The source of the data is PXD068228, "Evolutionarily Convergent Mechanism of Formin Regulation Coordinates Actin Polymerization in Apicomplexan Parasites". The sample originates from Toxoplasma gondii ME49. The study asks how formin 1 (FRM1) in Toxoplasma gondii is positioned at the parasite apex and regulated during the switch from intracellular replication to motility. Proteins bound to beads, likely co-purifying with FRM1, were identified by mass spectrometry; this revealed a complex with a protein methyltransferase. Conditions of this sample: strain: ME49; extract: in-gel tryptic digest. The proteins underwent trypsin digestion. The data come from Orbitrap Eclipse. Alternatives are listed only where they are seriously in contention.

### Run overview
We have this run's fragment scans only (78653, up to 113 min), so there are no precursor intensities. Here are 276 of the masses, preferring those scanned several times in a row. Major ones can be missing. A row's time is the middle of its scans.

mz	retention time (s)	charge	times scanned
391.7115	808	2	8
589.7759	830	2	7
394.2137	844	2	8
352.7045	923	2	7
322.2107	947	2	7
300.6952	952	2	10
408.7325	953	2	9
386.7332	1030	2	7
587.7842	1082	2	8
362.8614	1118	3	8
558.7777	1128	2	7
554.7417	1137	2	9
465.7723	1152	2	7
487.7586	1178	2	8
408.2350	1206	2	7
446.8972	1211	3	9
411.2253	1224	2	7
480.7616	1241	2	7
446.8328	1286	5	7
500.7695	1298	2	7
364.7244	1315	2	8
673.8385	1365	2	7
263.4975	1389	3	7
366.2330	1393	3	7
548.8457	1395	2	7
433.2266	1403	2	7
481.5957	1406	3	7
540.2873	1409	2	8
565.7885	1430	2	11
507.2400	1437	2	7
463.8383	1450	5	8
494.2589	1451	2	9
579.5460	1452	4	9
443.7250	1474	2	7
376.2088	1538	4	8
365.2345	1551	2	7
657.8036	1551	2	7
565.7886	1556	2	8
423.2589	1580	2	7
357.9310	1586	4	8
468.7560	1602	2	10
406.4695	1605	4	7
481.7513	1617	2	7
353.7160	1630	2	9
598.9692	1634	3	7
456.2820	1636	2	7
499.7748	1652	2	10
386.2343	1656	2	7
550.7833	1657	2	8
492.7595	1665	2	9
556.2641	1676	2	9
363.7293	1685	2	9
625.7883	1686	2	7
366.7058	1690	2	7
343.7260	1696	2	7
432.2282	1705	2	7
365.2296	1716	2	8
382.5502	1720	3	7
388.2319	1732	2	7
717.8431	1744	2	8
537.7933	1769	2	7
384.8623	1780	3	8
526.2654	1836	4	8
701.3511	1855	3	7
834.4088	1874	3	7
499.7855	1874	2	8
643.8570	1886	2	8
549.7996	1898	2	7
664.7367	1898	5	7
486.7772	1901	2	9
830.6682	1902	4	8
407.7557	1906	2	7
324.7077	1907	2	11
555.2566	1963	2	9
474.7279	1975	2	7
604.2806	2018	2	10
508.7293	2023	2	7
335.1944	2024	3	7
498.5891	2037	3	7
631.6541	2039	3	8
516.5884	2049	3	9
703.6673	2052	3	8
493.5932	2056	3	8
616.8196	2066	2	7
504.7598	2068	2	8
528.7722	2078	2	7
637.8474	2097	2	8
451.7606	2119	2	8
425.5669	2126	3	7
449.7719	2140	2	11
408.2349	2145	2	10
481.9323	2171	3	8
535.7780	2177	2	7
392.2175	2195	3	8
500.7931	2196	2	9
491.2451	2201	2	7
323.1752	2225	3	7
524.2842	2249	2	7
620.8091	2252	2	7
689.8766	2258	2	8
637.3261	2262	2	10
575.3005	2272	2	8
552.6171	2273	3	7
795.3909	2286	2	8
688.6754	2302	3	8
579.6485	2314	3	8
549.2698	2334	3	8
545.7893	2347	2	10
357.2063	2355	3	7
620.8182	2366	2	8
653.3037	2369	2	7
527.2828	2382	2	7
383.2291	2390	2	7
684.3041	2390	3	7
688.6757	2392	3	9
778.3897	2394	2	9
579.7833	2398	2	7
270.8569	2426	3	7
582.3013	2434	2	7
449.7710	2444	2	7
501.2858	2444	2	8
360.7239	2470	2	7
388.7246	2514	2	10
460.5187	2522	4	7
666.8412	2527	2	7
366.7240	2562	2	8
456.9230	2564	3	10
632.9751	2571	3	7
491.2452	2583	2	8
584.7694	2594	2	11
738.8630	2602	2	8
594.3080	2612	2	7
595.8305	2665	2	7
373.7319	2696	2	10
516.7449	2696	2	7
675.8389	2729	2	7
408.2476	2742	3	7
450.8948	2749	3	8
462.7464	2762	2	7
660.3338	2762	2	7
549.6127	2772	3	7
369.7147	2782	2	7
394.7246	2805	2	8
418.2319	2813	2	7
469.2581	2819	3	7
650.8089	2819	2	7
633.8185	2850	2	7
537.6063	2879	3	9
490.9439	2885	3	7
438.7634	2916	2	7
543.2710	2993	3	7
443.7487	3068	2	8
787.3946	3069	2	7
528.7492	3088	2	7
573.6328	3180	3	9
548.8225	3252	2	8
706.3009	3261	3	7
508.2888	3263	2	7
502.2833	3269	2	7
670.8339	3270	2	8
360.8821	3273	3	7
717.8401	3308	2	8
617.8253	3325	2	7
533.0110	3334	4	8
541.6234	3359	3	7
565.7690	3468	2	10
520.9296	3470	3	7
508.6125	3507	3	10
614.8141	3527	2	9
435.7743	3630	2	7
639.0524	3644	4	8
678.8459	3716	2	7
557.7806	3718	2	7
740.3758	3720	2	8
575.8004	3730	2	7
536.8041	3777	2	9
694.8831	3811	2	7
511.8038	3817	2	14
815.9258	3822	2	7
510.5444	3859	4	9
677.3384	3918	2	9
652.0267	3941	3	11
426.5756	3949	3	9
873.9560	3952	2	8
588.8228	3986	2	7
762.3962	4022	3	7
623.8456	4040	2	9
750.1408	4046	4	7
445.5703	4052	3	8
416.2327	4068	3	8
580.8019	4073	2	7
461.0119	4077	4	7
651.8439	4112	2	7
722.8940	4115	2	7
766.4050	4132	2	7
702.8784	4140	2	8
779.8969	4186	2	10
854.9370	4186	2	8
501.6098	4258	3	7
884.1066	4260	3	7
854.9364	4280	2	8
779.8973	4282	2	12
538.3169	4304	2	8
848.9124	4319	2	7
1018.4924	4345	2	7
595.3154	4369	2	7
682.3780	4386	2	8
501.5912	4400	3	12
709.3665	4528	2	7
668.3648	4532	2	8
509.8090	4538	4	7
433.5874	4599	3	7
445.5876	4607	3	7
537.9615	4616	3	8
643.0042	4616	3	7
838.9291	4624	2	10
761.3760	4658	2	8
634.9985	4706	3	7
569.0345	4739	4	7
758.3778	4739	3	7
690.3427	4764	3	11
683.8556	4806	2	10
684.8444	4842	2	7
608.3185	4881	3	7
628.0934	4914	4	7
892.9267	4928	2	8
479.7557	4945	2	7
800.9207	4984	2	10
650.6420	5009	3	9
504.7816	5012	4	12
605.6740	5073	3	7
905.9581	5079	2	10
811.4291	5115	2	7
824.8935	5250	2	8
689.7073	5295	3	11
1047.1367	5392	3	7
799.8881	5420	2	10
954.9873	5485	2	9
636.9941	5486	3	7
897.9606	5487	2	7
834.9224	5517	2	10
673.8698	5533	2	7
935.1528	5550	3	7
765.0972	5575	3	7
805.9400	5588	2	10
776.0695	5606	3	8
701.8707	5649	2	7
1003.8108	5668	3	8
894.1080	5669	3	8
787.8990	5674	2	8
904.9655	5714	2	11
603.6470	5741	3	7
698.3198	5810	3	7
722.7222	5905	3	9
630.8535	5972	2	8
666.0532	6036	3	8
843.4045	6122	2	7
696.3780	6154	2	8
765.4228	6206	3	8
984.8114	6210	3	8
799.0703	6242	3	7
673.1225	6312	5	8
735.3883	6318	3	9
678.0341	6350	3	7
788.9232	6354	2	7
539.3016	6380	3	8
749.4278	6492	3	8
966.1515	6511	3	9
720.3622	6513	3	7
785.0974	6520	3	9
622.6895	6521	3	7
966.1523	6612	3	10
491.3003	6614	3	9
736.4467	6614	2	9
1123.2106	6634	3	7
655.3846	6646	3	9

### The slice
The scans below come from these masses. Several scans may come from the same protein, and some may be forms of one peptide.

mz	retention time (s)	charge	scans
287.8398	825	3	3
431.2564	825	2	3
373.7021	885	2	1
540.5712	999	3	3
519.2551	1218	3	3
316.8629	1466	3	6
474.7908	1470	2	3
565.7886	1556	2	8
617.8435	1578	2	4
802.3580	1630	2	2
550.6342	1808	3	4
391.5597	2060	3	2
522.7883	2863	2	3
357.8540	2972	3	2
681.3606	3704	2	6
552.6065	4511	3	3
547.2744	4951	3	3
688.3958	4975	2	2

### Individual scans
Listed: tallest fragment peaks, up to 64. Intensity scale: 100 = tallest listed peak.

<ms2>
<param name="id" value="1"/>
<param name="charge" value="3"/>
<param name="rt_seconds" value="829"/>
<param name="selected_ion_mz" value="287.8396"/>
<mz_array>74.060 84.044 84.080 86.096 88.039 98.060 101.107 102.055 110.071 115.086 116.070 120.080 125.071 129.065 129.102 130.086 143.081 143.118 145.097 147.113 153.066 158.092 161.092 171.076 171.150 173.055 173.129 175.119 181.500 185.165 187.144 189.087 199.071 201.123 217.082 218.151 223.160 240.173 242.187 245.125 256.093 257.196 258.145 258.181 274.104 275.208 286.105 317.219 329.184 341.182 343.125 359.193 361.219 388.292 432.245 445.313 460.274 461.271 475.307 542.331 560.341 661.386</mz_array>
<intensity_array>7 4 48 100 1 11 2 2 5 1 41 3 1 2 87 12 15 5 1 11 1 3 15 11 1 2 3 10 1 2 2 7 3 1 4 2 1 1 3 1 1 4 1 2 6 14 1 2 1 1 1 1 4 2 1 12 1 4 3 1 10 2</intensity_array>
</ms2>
Matched peaks: 147.113 y1 +K | 74.060 y1++ | 275.208 y2 +K | 388.292 y3 +L | 445.313 y4 +G | 223.160 y4++ | 560.341 y5 +D | 661.386 y6 +T | 201.123 b2 +LS | 129.102 y1-H2O | 130.086 y1-NH3 | 257.196 y2-H2O | 258.181 y2-NH3 | 542.331 y5-H2O | 173.129 a2 | 256.093 int TDG-H2O | 274.104 int TDG | 84.080 K-NH3 immonium | 86.096 L/I immonium | 88.039 D immonium | 101.107 K immonium
Likeliest peptide: LSTDGLKK
Match confidence: 99%
From: Ribosomal protein (RPL10A, A0A125YJN7)

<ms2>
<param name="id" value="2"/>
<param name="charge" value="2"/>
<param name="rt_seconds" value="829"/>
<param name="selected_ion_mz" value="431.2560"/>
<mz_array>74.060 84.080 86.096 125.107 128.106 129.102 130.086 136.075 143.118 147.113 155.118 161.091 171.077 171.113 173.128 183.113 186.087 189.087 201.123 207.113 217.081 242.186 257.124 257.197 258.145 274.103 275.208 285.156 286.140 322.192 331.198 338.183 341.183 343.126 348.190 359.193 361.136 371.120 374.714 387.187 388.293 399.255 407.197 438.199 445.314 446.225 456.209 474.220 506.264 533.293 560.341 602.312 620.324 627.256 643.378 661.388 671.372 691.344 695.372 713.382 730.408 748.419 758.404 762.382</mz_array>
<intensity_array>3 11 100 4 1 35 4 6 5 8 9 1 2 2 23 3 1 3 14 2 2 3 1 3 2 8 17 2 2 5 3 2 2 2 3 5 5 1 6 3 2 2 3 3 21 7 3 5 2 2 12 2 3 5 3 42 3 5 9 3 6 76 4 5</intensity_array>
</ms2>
The same neutral mass as scan 1, at another charge and at about the same time. The peaks in common include that scan's b2, y1, y2, y3, y4, y5 and y6.
Matched peaks: 147.113 y1 +K | 275.208 y2 +K | 388.293 y3 +L | 445.314 y4 +G | 560.341 y5 +D | 661.388 y6 +T | 331.198 y6++ | 748.419 y7 +S | 374.714 y7++ | 201.123 b2 +LS | 474.220 b5 +TDG | 129.102 y1-H2O | 130.086 y1-NH3 | 257.197 y2-H2O | 643.378 y6-H2O | 322.192 y6-H2O++ | 730.408 y7-H2O | 183.113 b2-H2O | 456.209 b5-H2O | 173.128 a2 | 446.225 a5 | 143.118 int GL-CO | 161.091 int ST-CO | 171.077 int ST-H2O | 171.113 int GL | 189.087 int ST | 217.081 int TD | 242.186 int LK | 274.103 int TDG | 286.140 int DGL | 361.136 int STDG | 387.187 int TDGL | 74.060 T immonium | 84.080 K-NH3 immonium | 86.096 L/I immonium
Likeliest peptide: LSTDGLKK
Match confidence: 99%
From: Ribosomal protein (RPL10A, A0A125YJN7)

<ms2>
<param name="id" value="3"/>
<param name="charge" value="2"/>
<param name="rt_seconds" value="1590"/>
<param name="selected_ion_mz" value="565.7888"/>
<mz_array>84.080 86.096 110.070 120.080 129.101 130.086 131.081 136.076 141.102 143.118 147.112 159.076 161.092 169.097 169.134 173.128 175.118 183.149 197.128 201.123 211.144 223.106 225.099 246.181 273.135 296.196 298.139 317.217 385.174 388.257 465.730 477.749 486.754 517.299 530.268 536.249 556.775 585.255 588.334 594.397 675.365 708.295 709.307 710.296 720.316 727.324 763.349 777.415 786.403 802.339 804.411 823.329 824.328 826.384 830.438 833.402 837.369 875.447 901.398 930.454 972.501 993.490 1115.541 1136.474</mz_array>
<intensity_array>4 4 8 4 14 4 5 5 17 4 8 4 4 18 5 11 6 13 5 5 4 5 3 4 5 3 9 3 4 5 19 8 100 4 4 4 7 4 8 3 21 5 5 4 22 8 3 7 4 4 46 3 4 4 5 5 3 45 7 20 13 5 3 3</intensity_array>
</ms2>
Matched peaks: 147.112 y1 +K | 246.181 y2 +V | 317.217 y3 +A | 388.257 y4 +A | 517.299 y5 +E | 588.334 y6 +A | 675.365 y7 +S | 804.411 y8 +E | 875.447 y9 +A | 972.501 y10 +P | 486.754 y10++ | 530.268 y11++ +S | 159.076 b2 +AS | 129.101 y1-H2O | 130.086 y1-NH3 | 786.403 y8-H2O | 477.749 y10-H2O++ | 131.081 a2 | 556.775 precursor-H2O++ | 141.102 int PA-CO | 169.097 int PA | 298.139 int PAE | 385.174 int SPAE | 585.255 int PAESAE | 84.080 K-NH3 immonium
Likeliest peptide: ASPAESAEAAVK
Match confidence: 99%
From: Alpha-galactosidase (TGME49_254880, S8FD94)

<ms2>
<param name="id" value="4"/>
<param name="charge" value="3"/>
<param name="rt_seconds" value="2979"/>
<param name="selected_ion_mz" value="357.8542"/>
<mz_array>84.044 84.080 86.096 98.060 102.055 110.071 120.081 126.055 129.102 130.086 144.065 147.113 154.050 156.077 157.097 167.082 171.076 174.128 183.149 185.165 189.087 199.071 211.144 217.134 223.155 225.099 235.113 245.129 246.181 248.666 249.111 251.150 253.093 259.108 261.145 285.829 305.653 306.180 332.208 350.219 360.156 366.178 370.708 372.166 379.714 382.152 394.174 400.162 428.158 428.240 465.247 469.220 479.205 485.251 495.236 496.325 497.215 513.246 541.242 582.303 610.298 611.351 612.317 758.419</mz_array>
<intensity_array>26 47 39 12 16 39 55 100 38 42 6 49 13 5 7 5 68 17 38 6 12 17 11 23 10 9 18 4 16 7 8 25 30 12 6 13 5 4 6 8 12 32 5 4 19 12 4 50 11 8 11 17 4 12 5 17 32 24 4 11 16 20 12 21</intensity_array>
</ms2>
Matched peaks: 147.113 y1 +K | 246.181 y2 +V | 496.325 y4 +HL | 248.666 y4++ | 611.351 y5 +D | 306.180 y5++ | 758.419 y6 +F | 379.714 y6++ | 428.240 y7++ +P | 285.829 y7+++ | 129.102 y1-H2O | 130.086 y1-NH3 | 370.708 y6-H2O++ | 199.071 b2-H2O | 102.055 a1 | 189.087 a2 | 350.219 int HLV | 360.156 int PFD | 366.178 int DHL | 400.162 int FDH | 465.247 int DHLV | 497.215 int PFDH | 513.246 int FDHL | 610.298 int PFDHL | 84.044 E-H2O immonium | 84.080 K-NH3 immonium | 86.096 L/I immonium | 110.071 H immonium | 120.081 F immonium
Likeliest peptide: ESPFDHLVK
Match confidence: 99%
From: Alpha-galactosidase (TGME49_254880, S8FD94)

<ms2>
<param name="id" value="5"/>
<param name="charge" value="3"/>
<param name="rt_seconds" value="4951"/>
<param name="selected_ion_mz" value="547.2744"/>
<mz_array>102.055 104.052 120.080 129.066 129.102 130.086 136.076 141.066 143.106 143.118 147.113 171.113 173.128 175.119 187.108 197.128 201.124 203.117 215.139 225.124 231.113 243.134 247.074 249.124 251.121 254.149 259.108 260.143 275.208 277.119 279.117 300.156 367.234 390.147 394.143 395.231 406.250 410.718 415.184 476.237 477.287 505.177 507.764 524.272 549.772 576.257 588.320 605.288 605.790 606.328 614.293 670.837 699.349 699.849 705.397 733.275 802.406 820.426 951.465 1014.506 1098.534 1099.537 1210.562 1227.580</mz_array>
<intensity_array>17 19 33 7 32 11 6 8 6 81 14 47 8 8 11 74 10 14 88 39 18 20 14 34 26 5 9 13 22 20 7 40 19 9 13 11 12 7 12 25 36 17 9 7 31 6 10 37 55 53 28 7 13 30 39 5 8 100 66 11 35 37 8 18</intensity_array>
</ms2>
Matched peaks: 147.113 y1 +K | 275.208 y2 +K | 406.250 y3 +M | 477.287 y4 +A | 606.328 y5 +E | 705.397 y6 +V | 820.426 y7 +D | 410.718 y7++ | 951.465 y8 +M | 476.237 y8++ | 1098.534 y9 +F | 549.772 y9++ | 1227.580 y10 +E | 614.293 y10++ | 670.837 y11++ +L | 699.349 y12++ +G | 243.134 b2 +EL | 300.156 b3 +G | 129.102 y1-H2O | 130.086 y1-NH3 | 588.320 y5-H2O | 802.406 y7-H2O | 1210.562 y10-NH3 | 605.288 y10-H2O++ | 225.124 b2-H2O | 395.231 b4-H2O | 524.272 b5-H2O | 102.055 a1 | 215.139 a2 | 143.118 int LG-CO | 171.113 int LG | 247.074 int MD | 249.124 int EF-CO | 251.121 int FM-CO | 259.108 int EF-H2O | 260.143 int MK | 277.119 int EF | 279.117 int FM | 394.143 int FMD | 415.184 int DVEA | 104.052 M immonium | 120.080 F immonium | 605.790 y10-H2O++ isotope | 1099.537 y9 isotope
Likeliest peptide: ELGLEFMDVEAMKK
Match confidence: 99%
From: Ribosomal protein (RPL10A, A0A125YJN7)

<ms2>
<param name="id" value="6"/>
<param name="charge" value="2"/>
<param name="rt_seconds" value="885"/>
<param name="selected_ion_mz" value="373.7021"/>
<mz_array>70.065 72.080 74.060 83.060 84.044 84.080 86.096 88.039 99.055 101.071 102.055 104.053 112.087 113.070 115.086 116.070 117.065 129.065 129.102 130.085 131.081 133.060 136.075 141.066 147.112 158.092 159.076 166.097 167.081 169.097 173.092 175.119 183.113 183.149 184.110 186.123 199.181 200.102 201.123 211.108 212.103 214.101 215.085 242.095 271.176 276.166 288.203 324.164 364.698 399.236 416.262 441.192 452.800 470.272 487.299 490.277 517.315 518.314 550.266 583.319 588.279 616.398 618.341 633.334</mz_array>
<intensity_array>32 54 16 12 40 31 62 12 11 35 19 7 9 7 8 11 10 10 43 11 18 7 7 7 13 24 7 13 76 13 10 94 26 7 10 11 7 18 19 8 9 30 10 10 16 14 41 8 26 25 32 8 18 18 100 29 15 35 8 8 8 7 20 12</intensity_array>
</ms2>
Matched peaks: 175.119 y1 +R | 288.203 y2 +L | 416.262 y4 +GA | 487.299 y5 +A | 158.092 y1-NH3 | 271.176 y2-NH3 | 399.236 y4-NH3 | 470.272 y5-NH3 | 242.095 b2-H2O | 441.192 b5-H2O | 364.698 precursor-H2O++ | 200.102 int AGA | 72.080 V immonium | 86.096 L/I immonium | 112.087 R-NH3 immonium
Likeliest peptide: VC[Carbamidomethyl]AGALR
Match confidence: 90%
From: ThiF family protein (TGME49_212100, S8ETX6)

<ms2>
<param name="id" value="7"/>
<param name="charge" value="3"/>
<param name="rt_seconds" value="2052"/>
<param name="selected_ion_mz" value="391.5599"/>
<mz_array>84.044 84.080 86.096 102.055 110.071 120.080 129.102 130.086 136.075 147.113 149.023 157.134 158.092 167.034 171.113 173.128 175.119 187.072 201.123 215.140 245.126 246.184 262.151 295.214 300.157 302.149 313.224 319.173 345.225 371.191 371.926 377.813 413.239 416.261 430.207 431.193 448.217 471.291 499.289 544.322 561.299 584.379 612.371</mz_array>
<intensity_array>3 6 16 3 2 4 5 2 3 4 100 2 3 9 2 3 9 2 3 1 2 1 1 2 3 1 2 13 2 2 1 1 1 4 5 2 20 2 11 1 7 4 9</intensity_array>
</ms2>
Matched peaks: 175.119 y1 +R | 262.151 y2 +S | 319.173 y3 +G | 448.217 y4 +E | 561.299 y5 +L | 313.224 b3 +KAI | 499.289 b5 +GE | 612.371 b6 +I | 158.092 y1-NH3 | 245.126 y2-NH3 | 302.149 y3-NH3 | 430.207 y4-H2O | 431.193 y4-NH3 | 295.214 b3-H2O | 471.291 a5 | 584.379 a6 | 300.157 int IGE | 371.191 int AIGE | 413.239 int IGEI | 84.044 E-H2O immonium | 84.080 K-NH3 immonium | 86.096 L/I immonium | 102.055 E immonium
Likeliest peptide: KAIGEILEGSR
Match confidence: 99%
From: Ribosomal protein (RPL10A, A0A125YJN7)

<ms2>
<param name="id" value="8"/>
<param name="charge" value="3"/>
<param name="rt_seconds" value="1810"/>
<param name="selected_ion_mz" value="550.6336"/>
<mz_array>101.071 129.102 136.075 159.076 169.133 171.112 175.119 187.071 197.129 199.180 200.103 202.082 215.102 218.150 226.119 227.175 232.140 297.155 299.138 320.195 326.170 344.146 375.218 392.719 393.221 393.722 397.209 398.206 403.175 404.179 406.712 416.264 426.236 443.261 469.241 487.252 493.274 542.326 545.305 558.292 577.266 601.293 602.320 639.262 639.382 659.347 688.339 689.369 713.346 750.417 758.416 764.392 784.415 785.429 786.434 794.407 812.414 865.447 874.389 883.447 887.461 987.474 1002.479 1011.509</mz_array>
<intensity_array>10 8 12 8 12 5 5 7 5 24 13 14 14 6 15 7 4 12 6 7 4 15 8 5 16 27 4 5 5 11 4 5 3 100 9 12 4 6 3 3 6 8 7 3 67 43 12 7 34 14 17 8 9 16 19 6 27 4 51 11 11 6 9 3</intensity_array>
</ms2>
Matched peaks: 218.150 y2 +AK | 443.261 y4 +PQ | 542.326 y5 +V | 639.382 y6 +P | 320.195 y6++ | 187.071 b2 +DA | 487.252 b5 +TKA | 713.346 b7 +PE | 812.414 b8 +V | 406.712 b8++ | 883.447 b9 +A | 1011.509 b10 +Q | 129.102 y1-H2O | 426.236 y4-NH3 | 750.417 y7-NH3 | 398.206 b4-H2O | 469.241 b5-H2O | 794.407 b8-H2O | 865.447 b9-H2O | 159.076 a2 | 784.415 a8 | 297.155 int AQP | 326.170 int PEV | 397.209 int APEV | 493.274 int PVPQA | 101.071 Q immonium
Likeliest peptide: DATKAPEVAQPVPQAK
Match confidence: 99%
From: Alpha-galactosidase (TGME49_254880, S8FD94)

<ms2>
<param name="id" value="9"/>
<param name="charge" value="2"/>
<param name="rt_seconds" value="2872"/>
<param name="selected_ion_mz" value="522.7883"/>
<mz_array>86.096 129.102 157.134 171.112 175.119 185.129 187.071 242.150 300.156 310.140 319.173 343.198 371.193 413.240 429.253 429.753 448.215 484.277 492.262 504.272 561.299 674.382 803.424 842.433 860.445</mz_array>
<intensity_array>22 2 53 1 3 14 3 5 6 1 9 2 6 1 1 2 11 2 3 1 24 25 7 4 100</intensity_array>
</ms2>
Against scan 7, this peptide measures about 128.10 Da lighter. Shared peaks include scan 7's y1, y3, y4 and y5. Shifted by that mass: scan 7's b3 to 185.129 (b2 here), b5 to 371.193 (b4 here), b6 to 484.277 (b5 here).
Matched peaks: 175.119 y1 +R | 319.173 y3 +GS | 448.215 y4 +E | 561.299 y5 +L | 674.382 y6 +I | 803.424 y7 +E | 860.445 y8 +G | 185.129 b2 +AI | 242.150 b3 +G | 371.193 b4 +E | 484.277 b5 +I | 842.433 y8-H2O | 157.134 a2 | 343.198 a4 | 171.112 int IG | 187.071 int GE | 300.156 int IGE | 413.240 int IGEI | 86.096 L/I immonium
Likeliest peptide: AIGEILEGSR
Match confidence: 99%
From: Ribosomal protein (RPL10A, A0A125YJN7)

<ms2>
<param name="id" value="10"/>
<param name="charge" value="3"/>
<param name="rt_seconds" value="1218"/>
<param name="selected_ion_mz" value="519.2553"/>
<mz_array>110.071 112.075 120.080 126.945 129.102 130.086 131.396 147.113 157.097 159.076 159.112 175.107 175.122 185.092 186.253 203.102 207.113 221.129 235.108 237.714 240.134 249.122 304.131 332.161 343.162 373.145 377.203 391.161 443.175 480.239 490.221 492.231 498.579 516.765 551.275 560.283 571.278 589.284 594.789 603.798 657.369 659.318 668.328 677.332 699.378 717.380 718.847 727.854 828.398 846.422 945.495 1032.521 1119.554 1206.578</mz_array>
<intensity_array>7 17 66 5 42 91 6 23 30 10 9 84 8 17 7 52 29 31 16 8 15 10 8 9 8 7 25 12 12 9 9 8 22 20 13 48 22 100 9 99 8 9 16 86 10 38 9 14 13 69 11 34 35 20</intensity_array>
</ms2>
Matched peaks: 147.113 y1 +K | 377.203 y3 +TE | 492.231 y4 +D | 589.284 y5 +P | 717.380 y6 +K | 846.422 y7 +E | 945.495 y8 +V | 1032.521 y9 +S | 516.765 y9++ | 1119.554 y10 +S | 560.283 y10++ | 1206.578 y11 +S | 603.798 y11++ | 677.332 y12++ +F | 727.854 y13++ +T | 203.102 b2 +TT | 129.102 y1-H2O | 130.086 y1-NH3 | 571.278 y5-H2O | 551.275 y10-H2O++ | 594.789 y11-H2O++ | 668.328 y12-H2O++ | 718.847 y13-H2O++ | 185.092 b2-H2O | 332.161 b3-H2O | 175.107 a2 | 207.113 int FS-CO | 221.129 int TF-CO | 235.108 int FS | 249.122 int TF | 443.175 int PDTE | 120.080 F immonium
Likeliest peptide: TTFSSSVEKPDTEK
Match confidence: 99%
From: Alpha-galactosidase (TGME49_254880, S8FD94)

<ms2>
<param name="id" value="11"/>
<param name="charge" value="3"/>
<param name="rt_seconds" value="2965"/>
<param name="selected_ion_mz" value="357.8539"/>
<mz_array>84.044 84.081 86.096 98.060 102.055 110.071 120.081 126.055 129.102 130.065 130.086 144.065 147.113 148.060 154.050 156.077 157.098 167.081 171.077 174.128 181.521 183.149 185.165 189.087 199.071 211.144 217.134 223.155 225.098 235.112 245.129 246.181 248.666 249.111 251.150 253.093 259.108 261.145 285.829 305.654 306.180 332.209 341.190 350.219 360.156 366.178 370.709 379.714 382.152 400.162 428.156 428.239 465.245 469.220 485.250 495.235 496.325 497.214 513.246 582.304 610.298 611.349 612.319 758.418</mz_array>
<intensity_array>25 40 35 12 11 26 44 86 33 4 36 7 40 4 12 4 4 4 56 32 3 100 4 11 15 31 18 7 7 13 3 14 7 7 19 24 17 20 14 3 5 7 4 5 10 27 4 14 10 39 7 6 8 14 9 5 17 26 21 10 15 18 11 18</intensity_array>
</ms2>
Same precursor as scan 4 and at about the same time. Shared peaks include that scan's y4, y4++, y5, y5++, y6, y6++, y7++ and y7+++.
Matched peaks: 147.113 y1 +K | 246.181 y2 +V | 496.325 y4 +HL | 248.666 y4++ | 611.349 y5 +D | 306.180 y5++ | 758.418 y6 +F | 379.714 y6++ | 428.239 y7++ +P | 285.829 y7+++ | 129.102 y1-H2O | 130.086 y1-NH3 | 370.709 y6-H2O++ | 199.071 b2-H2O | 102.055 a1 | 189.087 a2 | 350.219 int HLV | 360.156 int PFD | 366.178 int DHL | 400.162 int FDH | 465.245 int DHLV | 497.214 int PFDH | 513.246 int FDHL | 610.298 int PFDHL | 84.044 E-H2O immonium | 84.081 K-NH3 immonium | 86.096 L/I immonium | 110.071 H immonium | 120.081 F immonium
Likeliest peptide: ESPFDHLVK
Match confidence: 99%
From: Alpha-galactosidase (TGME49_254880, S8FD94)

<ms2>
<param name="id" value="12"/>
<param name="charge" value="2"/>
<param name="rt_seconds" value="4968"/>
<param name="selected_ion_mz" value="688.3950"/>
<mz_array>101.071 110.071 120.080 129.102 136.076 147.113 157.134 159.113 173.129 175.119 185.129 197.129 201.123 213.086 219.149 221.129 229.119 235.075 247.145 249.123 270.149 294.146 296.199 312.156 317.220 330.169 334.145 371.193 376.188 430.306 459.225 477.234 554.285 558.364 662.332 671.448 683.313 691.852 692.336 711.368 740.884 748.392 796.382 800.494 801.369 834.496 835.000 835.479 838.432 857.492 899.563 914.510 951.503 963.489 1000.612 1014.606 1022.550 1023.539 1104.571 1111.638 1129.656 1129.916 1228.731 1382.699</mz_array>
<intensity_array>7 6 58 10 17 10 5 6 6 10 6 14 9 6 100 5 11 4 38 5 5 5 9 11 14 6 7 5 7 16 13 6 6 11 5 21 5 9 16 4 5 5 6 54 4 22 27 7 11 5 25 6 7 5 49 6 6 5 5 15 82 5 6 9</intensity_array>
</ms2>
Matched peaks: 147.113 y1 +K | 317.220 y3 +GL | 430.306 y4 +I | 558.364 y5 +Q | 671.448 y6 +L | 800.494 y7 +E | 899.563 y8 +V | 1000.612 y9 +T | 1129.656 y10 +E | 1228.731 y11 +V | 247.145 b2 +FV | 376.188 b3 +E | 477.234 b4 +T | 129.102 y1-H2O | 1111.638 y10-H2O | 459.225 b4-H2O | 219.149 a2 | 173.129 int TV-CO | 201.123 int TV | 229.119 int VE | 312.156 int VET-H2O | 330.169 int VET | 371.193 int ELQ | 101.071 Q immonium | 120.080 F immonium
Likeliest peptide: FVETVELQIGLK
Match confidence: 99%
From: Ribosomal protein (RPL10A, A0A125YJN7)

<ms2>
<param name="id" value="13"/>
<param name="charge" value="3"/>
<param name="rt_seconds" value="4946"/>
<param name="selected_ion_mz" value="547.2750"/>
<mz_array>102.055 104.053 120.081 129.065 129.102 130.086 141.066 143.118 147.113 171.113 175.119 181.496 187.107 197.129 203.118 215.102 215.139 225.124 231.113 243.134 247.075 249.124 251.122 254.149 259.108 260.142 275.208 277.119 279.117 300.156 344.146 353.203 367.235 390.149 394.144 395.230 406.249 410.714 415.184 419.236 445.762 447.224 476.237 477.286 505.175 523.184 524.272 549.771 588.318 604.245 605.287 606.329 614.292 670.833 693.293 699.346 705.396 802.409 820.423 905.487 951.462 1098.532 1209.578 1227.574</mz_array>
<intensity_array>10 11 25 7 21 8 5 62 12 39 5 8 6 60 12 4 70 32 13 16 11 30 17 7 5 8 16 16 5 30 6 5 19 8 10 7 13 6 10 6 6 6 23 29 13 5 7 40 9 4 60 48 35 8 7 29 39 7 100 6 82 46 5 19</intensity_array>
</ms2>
Same precursor as scan 5 and at about the same time. Recurring here: scan 5's y8, y8++, y9, y9++, y10, y10++, y11++ and y12++.
Matched peaks: 147.113 y1 +K | 275.208 y2 +K | 406.249 y3 +M | 477.286 y4 +A | 606.329 y5 +E | 705.396 y6 +V | 353.203 y6++ | 820.423 y7 +D | 410.714 y7++ | 951.462 y8 +M | 476.237 y8++ | 1098.532 y9 +F | 549.771 y9++ | 1227.574 y10 +E | 614.292 y10++ | 670.833 y11++ +L | 699.346 y12++ +G | 243.134 b2 +EL | 300.156 b3 +G | 129.102 y1-H2O | 130.086 y1-NH3 | 588.318 y5-H2O | 802.409 y7-H2O | 605.287 y10-H2O++ | 225.124 b2-H2O | 395.230 b4-H2O | 524.272 b5-H2O | 102.055 a1 | 215.139 a2 | 143.118 int LG-CO | 171.113 int LG | 187.107 int DV-CO | 215.102 int DV | 247.075 int MD | 249.124 int EF-CO | 251.122 int FM-CO | 259.108 int EF-H2O | 260.142 int MK | 277.119 int EF | 279.117 int FM | 344.146 int DVE | 394.144 int FMD | 415.184 int DVEA | 447.224 int GLEF | 523.184 int EFMD | 104.053 M immonium | 120.081 F immonium
Likeliest peptide: ELGLEFMDVEAMKK
Match confidence: 99%
From: Ribosomal protein (RPL10A, A0A125YJN7)

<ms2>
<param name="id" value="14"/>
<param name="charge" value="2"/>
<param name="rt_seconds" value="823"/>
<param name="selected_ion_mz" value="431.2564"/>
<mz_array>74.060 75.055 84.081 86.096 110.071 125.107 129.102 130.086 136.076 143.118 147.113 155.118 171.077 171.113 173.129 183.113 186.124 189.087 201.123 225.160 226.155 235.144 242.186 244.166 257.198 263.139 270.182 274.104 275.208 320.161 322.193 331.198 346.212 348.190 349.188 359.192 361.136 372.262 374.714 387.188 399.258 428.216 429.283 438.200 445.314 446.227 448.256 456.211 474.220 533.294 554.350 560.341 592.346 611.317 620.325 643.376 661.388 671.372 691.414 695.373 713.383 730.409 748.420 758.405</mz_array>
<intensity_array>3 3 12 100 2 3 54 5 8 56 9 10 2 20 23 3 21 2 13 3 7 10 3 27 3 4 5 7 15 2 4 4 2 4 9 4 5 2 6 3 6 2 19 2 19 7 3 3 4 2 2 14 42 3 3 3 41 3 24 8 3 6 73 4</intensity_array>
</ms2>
The same precursor as scan 2 and at about the same time. Shared peaks include scan 2's y1, y2, y4, y5, y6, y6++, y7 and y7++.
Matched peaks: 147.113 y1 +K | 275.208 y2 +K | 445.314 y4 +GL | 560.341 y5 +D | 661.388 y6 +T | 331.198 y6++ | 748.420 y7 +S | 374.714 y7++ | 201.123 b2 +LS | 474.220 b5 +TDG | 129.102 y1-H2O | 130.086 y1-NH3 | 257.198 y2-H2O | 643.376 y6-H2O | 322.193 y6-H2O++ | 730.409 y7-H2O | 183.113 b2-H2O | 456.211 b5-H2O | 173.129 a2 | 446.227 a5 | 171.077 int ST-H2O | 189.087 int ST | 242.186 int LK | 274.104 int TDG | 361.136 int STDG | 387.188 int TDGL | 74.060 T immonium | 84.081 K-NH3 immonium | 86.096 L/I immonium
Likeliest peptide: LSTDGLKK
Match confidence: 99%
From: Ribosomal protein (RPL10A, A0A125YJN7)
Further peaks fit a co-eluting peptide: GIVYGKPK [z=2] - 171.113 b2 | 244.166 y2 | 270.182 b3 | 372.262 y3 | 429.283 y4 | 592.346 y5 | 691.414 y6

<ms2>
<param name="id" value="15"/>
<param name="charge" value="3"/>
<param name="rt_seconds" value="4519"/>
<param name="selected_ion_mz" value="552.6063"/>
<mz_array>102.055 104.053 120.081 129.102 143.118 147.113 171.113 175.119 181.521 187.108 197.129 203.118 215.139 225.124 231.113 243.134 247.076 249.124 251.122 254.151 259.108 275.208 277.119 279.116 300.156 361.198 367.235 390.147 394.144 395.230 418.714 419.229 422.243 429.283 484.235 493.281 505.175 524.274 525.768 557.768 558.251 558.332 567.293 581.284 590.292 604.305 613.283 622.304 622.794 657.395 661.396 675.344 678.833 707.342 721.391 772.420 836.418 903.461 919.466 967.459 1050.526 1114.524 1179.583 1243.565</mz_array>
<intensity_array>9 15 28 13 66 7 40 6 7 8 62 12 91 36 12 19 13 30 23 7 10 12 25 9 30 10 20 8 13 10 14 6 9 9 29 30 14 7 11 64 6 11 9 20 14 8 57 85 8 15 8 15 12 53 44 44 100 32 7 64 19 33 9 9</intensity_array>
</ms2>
Relative to scan 13, this peptide measures about 15.99 Da heavier. Recurring here: scan 13's b2, b3, y1 and y2. Shifted by that mass, divided by the ion's charge: scan 13's y3 to 422.243, y4 to 493.281, y6 to 721.391, y6++ to 361.198, y7 to 836.418.
Matched peaks: 147.113 y1 +K | 275.208 y2 +K | 422.243 y3 +M[Oxidation] | 493.281 y4 +A | 721.391 y6 +VE | 361.198 y6++ | 836.418 y7 +D | 418.714 y7++ | 967.459 y8 +M | 484.235 y8++ | 1114.524 y9 +F | 557.768 y9++ | 1243.565 y10 +E | 678.833 y11++ +L | 707.342 y12++ +G | 243.134 b2 +EL | 300.156 b3 +G | 129.102 y1-H2O | 429.283 y4-CH4SO | 657.395 y6-CH4SO | 772.420 y7-CH4SO | 903.461 y8-CH4SO | 1050.526 y9-CH4SO | 525.768 y9-CH4SO++ | 613.283 y10-H2O++ | 675.344 y12-CH4SO++ | 225.124 b2-H2O | 395.230 b4-H2O | 524.274 b5-H2O | 102.055 a1 | 215.139 a2 | 143.118 int LG-CO | 171.113 int LG | 247.076 int MD | 249.124 int EF-CO | 251.122 int FM-CO | 259.108 int EF-H2O | 277.119 int EF | 279.116 int FM | 394.144 int FMD | 104.053 M immonium | 120.081 F immonium
Likeliest peptide: ELGLEFMDVEAM[Oxidation]KK
Match confidence: 99%
From: Ribosomal protein (RPL10A, A0A125YJN7)

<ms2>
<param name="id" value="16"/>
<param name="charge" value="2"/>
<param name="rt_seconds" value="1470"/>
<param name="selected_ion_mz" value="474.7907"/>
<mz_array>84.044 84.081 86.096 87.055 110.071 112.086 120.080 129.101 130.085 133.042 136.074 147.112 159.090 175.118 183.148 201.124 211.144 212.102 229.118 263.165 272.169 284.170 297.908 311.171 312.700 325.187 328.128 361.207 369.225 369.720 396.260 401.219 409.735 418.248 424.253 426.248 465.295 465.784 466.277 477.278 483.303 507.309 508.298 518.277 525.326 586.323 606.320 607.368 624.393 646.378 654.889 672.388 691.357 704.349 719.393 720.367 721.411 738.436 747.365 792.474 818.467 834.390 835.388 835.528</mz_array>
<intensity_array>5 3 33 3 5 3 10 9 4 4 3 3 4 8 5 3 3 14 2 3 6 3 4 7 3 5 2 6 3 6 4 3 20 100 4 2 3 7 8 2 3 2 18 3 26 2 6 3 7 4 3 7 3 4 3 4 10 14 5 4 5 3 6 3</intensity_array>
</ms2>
Matched peaks: 175.118 y1 +R | 272.169 y2 +P | 525.326 y4 +PR | 263.165 y4++ | 624.393 y5 +V | 312.700 y5++ | 738.436 y6 +N | 369.720 y6++ | 418.248 y7++ +P | 211.144 b2 +LP | 325.187 b3 +N | 424.253 b4 +V | 508.298 y4-NH3 | 607.368 y5-NH3 | 721.411 y6-NH3 | 361.207 y6-NH3++ | 818.467 y7-NH3 | 409.735 y7-NH3++ | 183.148 a2 | 396.260 a4 | 465.784 precursor-H2O++ | 466.277 precursor-NH3++ | 212.102 int PN | 311.171 int PNV | 86.096 L/I immonium | 87.055 N immonium | 112.086 R-NH3 immonium
Likeliest peptide: LPNVPRPR
Match confidence: 99%
From: Ribosomal protein (RPL10A, A0A125YJN7)

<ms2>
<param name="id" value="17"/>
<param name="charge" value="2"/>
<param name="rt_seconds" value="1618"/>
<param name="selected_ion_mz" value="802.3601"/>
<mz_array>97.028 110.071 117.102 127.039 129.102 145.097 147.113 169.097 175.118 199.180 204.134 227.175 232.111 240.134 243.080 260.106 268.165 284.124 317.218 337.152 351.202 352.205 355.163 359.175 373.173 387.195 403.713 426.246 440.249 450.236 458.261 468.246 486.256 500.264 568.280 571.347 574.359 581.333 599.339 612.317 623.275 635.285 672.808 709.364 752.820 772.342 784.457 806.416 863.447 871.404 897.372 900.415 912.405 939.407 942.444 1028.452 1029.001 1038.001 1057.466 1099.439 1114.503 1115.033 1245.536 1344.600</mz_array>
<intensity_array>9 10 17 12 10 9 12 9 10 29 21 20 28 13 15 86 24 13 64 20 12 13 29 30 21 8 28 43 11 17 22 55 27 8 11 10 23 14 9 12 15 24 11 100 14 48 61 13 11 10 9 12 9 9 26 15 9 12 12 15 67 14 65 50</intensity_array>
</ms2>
Matched peaks: 147.113 y1 +K | 635.285 y5 | 772.342 y6 +H | 871.404 y7 +V | 942.444 y8 +A | 1057.466 y9 +D | 1114.503 y10 +G | 1245.536 y11 +M | 623.275 y11++ | 1344.600 y12 +V | 672.808 y12++ | 752.820 y13++ +C[Carbamidomethyl] | 260.106 b2 +VC[Carbamidomethyl] | 359.175 b3 +V | 129.102 y1-H2O | 232.111 a2 | 110.071 H immonium
Likeliest peptide: VC[Carbamidomethyl]VMGDAVHC[Carbamidomethyl]EQAK
Match confidence: 90%
From: Ribosomal protein (RPL10A, A0A125YJN7)

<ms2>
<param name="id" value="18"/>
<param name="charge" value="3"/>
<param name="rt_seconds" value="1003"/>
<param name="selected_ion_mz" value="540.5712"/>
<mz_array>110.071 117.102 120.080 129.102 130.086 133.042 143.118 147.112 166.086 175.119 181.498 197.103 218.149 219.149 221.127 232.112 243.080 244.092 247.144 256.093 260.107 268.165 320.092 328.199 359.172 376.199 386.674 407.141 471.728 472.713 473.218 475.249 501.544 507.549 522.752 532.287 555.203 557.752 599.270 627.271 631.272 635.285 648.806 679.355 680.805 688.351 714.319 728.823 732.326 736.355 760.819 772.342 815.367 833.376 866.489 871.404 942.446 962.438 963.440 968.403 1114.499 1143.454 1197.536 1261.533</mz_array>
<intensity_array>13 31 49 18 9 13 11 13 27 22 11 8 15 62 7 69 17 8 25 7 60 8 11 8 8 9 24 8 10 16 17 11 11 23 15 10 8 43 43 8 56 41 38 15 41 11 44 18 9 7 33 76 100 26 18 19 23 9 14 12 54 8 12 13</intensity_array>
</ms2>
Relative to scan 17, the neutral mass is about 15.99 Da heavier. Shared peaks include that scan's b2, b3, y1, y5, y6, y7, y8 and y10. Shifted by that mass, divided by the ion's charge: that scan's y11 to 1261.533, y11++ to 631.272, y12++ to 680.805, y13++ to 760.819.
Matched peaks: 147.112 y1 +K | 218.149 y2 +A | 475.249 y4 +EQ | 635.285 y5 +C[Carbamidomethyl] | 772.342 y6 +H | 386.674 y6++ | 871.404 y7 +V | 942.446 y8 +A | 471.728 y8++ | 1114.499 y10 +GD | 557.752 y10++ | 1261.533 y11 +M[Oxidation] | 631.272 y11++ | 680.805 y12++ +V | 760.819 y13++ +C[Carbamidomethyl] | 507.549 y13+++ | 260.107 b2 +VC[Carbamidomethyl] | 359.172 b3 +V | 129.102 y1-H2O | 130.086 y1-NH3 | 328.199 y3-H2O | 1197.536 y11-CH4SO | 599.270 y11-CH4SO++ | 648.806 y12-CH4SO++ | 728.823 y13-CH4SO++ | 232.112 a2 | 244.092 int GDA | 320.092 int M[Oxidation]GD | 407.141 int C[Carbamidomethyl]VM[Oxidation] | 110.071 H immonium | 133.042 C(cam) immonium
Likeliest peptide: VC[Carbamidomethyl]VM[Oxidation]GDAVHC[Carbamidomethyl]EQAK
Match confidence: 99%
From: Ribosomal protein (RPL10A, A0A125YJN7)

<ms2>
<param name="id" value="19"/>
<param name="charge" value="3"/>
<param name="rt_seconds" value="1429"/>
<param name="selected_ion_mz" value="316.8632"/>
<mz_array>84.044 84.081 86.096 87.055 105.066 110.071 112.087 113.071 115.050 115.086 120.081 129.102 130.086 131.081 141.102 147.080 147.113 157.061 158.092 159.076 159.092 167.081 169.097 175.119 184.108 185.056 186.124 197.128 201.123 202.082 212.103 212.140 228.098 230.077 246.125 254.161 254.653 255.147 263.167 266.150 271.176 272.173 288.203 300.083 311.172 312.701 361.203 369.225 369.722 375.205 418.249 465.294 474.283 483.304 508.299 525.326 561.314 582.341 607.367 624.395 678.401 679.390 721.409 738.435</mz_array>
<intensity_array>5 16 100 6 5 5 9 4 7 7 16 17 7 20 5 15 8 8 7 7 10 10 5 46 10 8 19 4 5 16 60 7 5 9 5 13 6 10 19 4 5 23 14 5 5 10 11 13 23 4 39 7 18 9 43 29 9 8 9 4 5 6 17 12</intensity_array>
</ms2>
The same neutral mass as scan 16, in a different charge state. Recurring here: that scan's y2, y4, y4++, y5, y5++, y6, y6++ and y7++.
Matched peaks: 175.119 y1 +R | 272.173 y2 +P | 525.326 y4 +PR | 263.167 y4++ | 624.395 y5 +V | 312.701 y5++ | 738.435 y6 +N | 369.722 y6++ | 418.249 y7++ +P | 158.092 y1-NH3 | 254.161 y2-H2O | 255.147 y2-NH3 | 508.299 y4-NH3 | 254.653 y4-NH3++ | 607.367 y5-NH3 | 721.409 y6-NH3 | 184.108 int PN-CO | 197.128 int VP | 212.103 int PN | 311.172 int PNV | 86.096 L/I immonium | 87.055 N immonium | 112.087 R-NH3 immonium
Likeliest peptide: LPNVPRPR
Match confidence: 99%
From: Ribosomal protein (RPL10A, A0A125YJN7)

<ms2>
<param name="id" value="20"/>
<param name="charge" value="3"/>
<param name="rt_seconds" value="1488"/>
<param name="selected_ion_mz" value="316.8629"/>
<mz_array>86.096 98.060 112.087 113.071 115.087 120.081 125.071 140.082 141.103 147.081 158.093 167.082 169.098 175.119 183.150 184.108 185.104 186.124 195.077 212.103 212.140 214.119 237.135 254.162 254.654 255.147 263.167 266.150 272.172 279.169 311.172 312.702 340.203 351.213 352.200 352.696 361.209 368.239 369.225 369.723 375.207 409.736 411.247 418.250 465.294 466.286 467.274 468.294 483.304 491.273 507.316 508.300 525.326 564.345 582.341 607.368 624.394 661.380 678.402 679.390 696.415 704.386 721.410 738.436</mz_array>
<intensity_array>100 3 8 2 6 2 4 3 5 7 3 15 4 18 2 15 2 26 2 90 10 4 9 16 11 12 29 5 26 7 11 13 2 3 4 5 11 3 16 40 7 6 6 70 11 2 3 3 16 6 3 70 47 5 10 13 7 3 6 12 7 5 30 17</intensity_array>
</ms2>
The same neutral mass as scan 16, at another charge and at about the same time. Shared peaks include that scan's y2, y4, y4++, y5, y5++, y6, y6++ and y7++.
Matched peaks: 175.119 y1 +R | 272.172 y2 +P | 525.326 y4 +PR | 263.167 y4++ | 624.394 y5 +V | 312.702 y5++ | 738.436 y6 +N | 369.723 y6++ | 418.250 y7++ +P | 279.169 y7+++ | 158.093 y1-NH3 | 254.162 y2-H2O | 255.147 y2-NH3 | 411.247 y3-NH3 | 507.316 y4-H2O | 508.300 y4-NH3 | 254.654 y4-NH3++ | 607.368 y5-NH3 | 721.410 y6-NH3 | 361.209 y6-NH3++ | 409.736 y7-NH3++ | 183.150 a2 | 184.108 int PN-CO | 186.124 int NV-CO | 212.103 int PN | 214.119 int NV | 311.172 int PNV | 351.213 int PRP | 467.274 int NVPR | 661.380 int PNVPRP | 86.096 L/I immonium | 112.087 R-NH3 immonium
Likeliest peptide: LPNVPRPR
Match confidence: 99%
From: Ribosomal protein (RPL10A, A0A125YJN7)

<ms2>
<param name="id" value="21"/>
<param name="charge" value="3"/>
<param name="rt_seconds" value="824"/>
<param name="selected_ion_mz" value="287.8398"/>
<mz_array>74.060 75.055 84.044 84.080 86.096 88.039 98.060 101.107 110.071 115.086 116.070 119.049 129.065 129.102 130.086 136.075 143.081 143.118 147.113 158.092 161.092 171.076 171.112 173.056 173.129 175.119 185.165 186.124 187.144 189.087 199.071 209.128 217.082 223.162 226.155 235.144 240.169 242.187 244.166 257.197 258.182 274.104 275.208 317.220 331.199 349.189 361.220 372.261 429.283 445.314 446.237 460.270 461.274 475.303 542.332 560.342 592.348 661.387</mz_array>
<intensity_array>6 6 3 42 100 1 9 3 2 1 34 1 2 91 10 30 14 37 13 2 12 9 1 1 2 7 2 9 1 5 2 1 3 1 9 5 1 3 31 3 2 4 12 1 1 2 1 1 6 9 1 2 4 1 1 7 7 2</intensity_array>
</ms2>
The same neutral mass as scan 2, in a different charge state and at about the same time. Recurring here: scan 2's y1, y2, y4, y5, y6 and y6++.
Matched peaks: 147.113 y1 +K | 74.060 y1++ | 275.208 y2 +K | 445.314 y4 +GL | 223.162 y4++ | 560.342 y5 +D | 661.387 y6 +T | 331.199 y6++ | 129.102 y1-H2O | 130.086 y1-NH3 | 257.197 y2-H2O | 258.182 y2-NH3 | 542.332 y5-H2O | 173.129 a2 | 274.104 int TDG | 84.080 K-NH3 immonium | 86.096 L/I immonium | 88.039 D immonium | 101.107 K immonium
Likeliest peptide: LSTDGLKK
Match confidence: 99%
From: Ribosomal protein (RPL10A, A0A125YJN7)

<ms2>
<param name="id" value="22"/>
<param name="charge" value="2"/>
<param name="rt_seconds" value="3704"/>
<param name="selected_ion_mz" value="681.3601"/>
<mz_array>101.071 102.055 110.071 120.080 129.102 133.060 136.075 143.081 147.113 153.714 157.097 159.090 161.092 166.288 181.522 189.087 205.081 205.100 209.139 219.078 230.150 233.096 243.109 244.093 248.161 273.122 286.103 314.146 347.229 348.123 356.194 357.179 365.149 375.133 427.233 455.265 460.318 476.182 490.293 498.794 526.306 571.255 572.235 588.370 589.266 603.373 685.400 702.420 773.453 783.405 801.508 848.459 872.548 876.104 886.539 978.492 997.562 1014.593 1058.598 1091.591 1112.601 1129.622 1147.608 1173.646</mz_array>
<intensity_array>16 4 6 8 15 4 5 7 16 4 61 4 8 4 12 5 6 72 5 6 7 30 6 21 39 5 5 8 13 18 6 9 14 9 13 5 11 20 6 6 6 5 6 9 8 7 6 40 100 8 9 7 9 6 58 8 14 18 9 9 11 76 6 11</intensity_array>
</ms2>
Matched peaks: 147.113 y1 +K | 248.161 y2 +T | 347.229 y3 +V | 460.318 y4 +L | 588.370 y5 +Q | 702.420 y6 +N | 773.453 y7 +A | 886.539 y8 +L | 1014.593 y9 +Q | 1129.622 y10 +D | 233.096 b2 +TM | 348.123 b3 +D | 476.182 b4 +Q | 589.266 b5 +L | 129.102 y1-H2O | 230.150 y2-H2O | 997.562 y9-NH3 | 498.794 y9-H2O++ | 1112.601 y10-NH3 | 571.255 b5-H2O | 572.235 b5-NH3 | 205.100 a2 | 243.109 int NQ | 244.093 int DQ | 314.146 int ANQ | 356.194 int NQL | 357.179 int DQL | 375.133 int MDQ | 427.233 int QLAN | 455.265 int NQLV | 101.071 Q immonium
Likeliest peptide: TMDQLANQLVTK
Match confidence: 99%
From: Alpha-galactosidase (TGME49_254880, S8FD94)

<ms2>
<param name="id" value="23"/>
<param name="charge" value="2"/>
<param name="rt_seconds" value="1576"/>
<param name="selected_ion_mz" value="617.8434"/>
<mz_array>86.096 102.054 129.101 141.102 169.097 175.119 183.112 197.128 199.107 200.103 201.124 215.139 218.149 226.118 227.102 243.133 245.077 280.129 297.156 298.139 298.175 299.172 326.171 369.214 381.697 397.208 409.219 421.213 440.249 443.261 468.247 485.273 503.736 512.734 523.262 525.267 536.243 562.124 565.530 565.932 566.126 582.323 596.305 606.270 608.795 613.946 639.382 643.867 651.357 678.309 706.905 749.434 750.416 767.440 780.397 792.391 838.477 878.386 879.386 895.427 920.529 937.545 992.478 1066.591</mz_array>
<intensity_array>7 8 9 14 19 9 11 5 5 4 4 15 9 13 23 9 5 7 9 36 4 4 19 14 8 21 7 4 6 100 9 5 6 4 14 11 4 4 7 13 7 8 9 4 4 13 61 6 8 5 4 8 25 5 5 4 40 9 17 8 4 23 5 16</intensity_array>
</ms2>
Against scan 8, this peptide measures about 415.21 Da lighter. The peaks in common include that scan's y2, y4 and y6. Moved by the same mass: that scan's b7 to 298.139 (b3 here), b8 to 397.208 (b4 here), b9 to 468.247 (b5 here), b10 to 596.305 (b6 here).
Matched peaks: 218.149 y2 +AK | 443.261 y4 +PQ | 639.382 y6 +PV | 767.440 y7 +Q | 838.477 y8 +A | 937.545 y9 +V | 1066.591 y10 +E | 582.323 y11++ +P | 169.097 b2 +AP | 298.139 b3 +E | 397.208 b4 +V | 468.247 b5 +A | 596.305 b6 +Q | 129.101 y1-H2O | 201.124 y2-NH3 | 750.416 y7-NH3 | 280.129 b3-H2O | 141.102 a2 | 369.214 a4 | 440.249 a5 | 197.128 int PV | 199.107 int PE-CO | 200.103 int AQ | 226.118 int QP | 227.102 int PE | 297.156 int AQP | 299.172 int VAQ | 326.171 int PEV | 525.267 int PEVAQ | 102.054 E immonium
Likeliest peptide: APEVAQPVPQAK
Match confidence: 99%
From: Alpha-galactosidase (TGME49_254880, S8FD94)

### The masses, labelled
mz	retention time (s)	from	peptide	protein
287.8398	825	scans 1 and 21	LSTDGLKK	RPL10A
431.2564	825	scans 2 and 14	LSTDGLKK	RPL10A
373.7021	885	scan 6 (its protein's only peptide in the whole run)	VC[Carbamidomethyl]AGALR	ThiF family protein (S8ETX6) (rests on one peptide)
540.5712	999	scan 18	VC[Carbamidomethyl]VM[Oxidation]GDAVHC[Carbamidomethyl]EQAK	RPL10A
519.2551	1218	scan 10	TTFSSSVEKPDTEK	Alpha-galactosidase (S8FD94)
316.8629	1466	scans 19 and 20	LPNVPRPR	RPL10A
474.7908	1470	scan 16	LPNVPRPR	RPL10A
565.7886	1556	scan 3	ASPAESAEAAVK	Alpha-galactosidase (S8FD94)
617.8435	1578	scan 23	APEVAQPVPQAK	Alpha-galactosidase (S8FD94)
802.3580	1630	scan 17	VC[Carbamidomethyl]VMGDAVHC[Carbamidomethyl]EQAK	RPL10A
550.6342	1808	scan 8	DATKAPEVAQPVPQAK	Alpha-galactosidase (S8FD94)
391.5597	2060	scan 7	KAIGEILEGSR	RPL10A
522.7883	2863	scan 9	AIGEILEGSR	RPL10A
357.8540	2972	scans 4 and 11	ESPFDHLVK	Alpha-galactosidase (S8FD94)
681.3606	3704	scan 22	TMDQLANQLVTK	Alpha-galactosidase (S8FD94)
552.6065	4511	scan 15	ELGLEFMDVEAM[Oxidation]KK	RPL10A
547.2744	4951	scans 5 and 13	ELGLEFMDVEAMKK	RPL10A
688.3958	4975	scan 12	FVETVELQIGLK	RPL10A

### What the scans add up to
- Scans 1, 2, 5, 7, 9, 12, 13, 14, 15, 16, 17, 18, 19, 20 and 21: 7 peptides of Ribosomal protein (RPL10A, A0A125YJN7). These scans cover residues 4-21, 27-38, 54-61 and 64-91 of its 217 residues.
- Scans 3, 4, 8, 10, 11, 22 and 23: 6 peptides of Alpha-galactosidase (TGME49_254880, S8FD94). These scans cover residues 572-592, 611-638 and 642-655 of its 747 residues.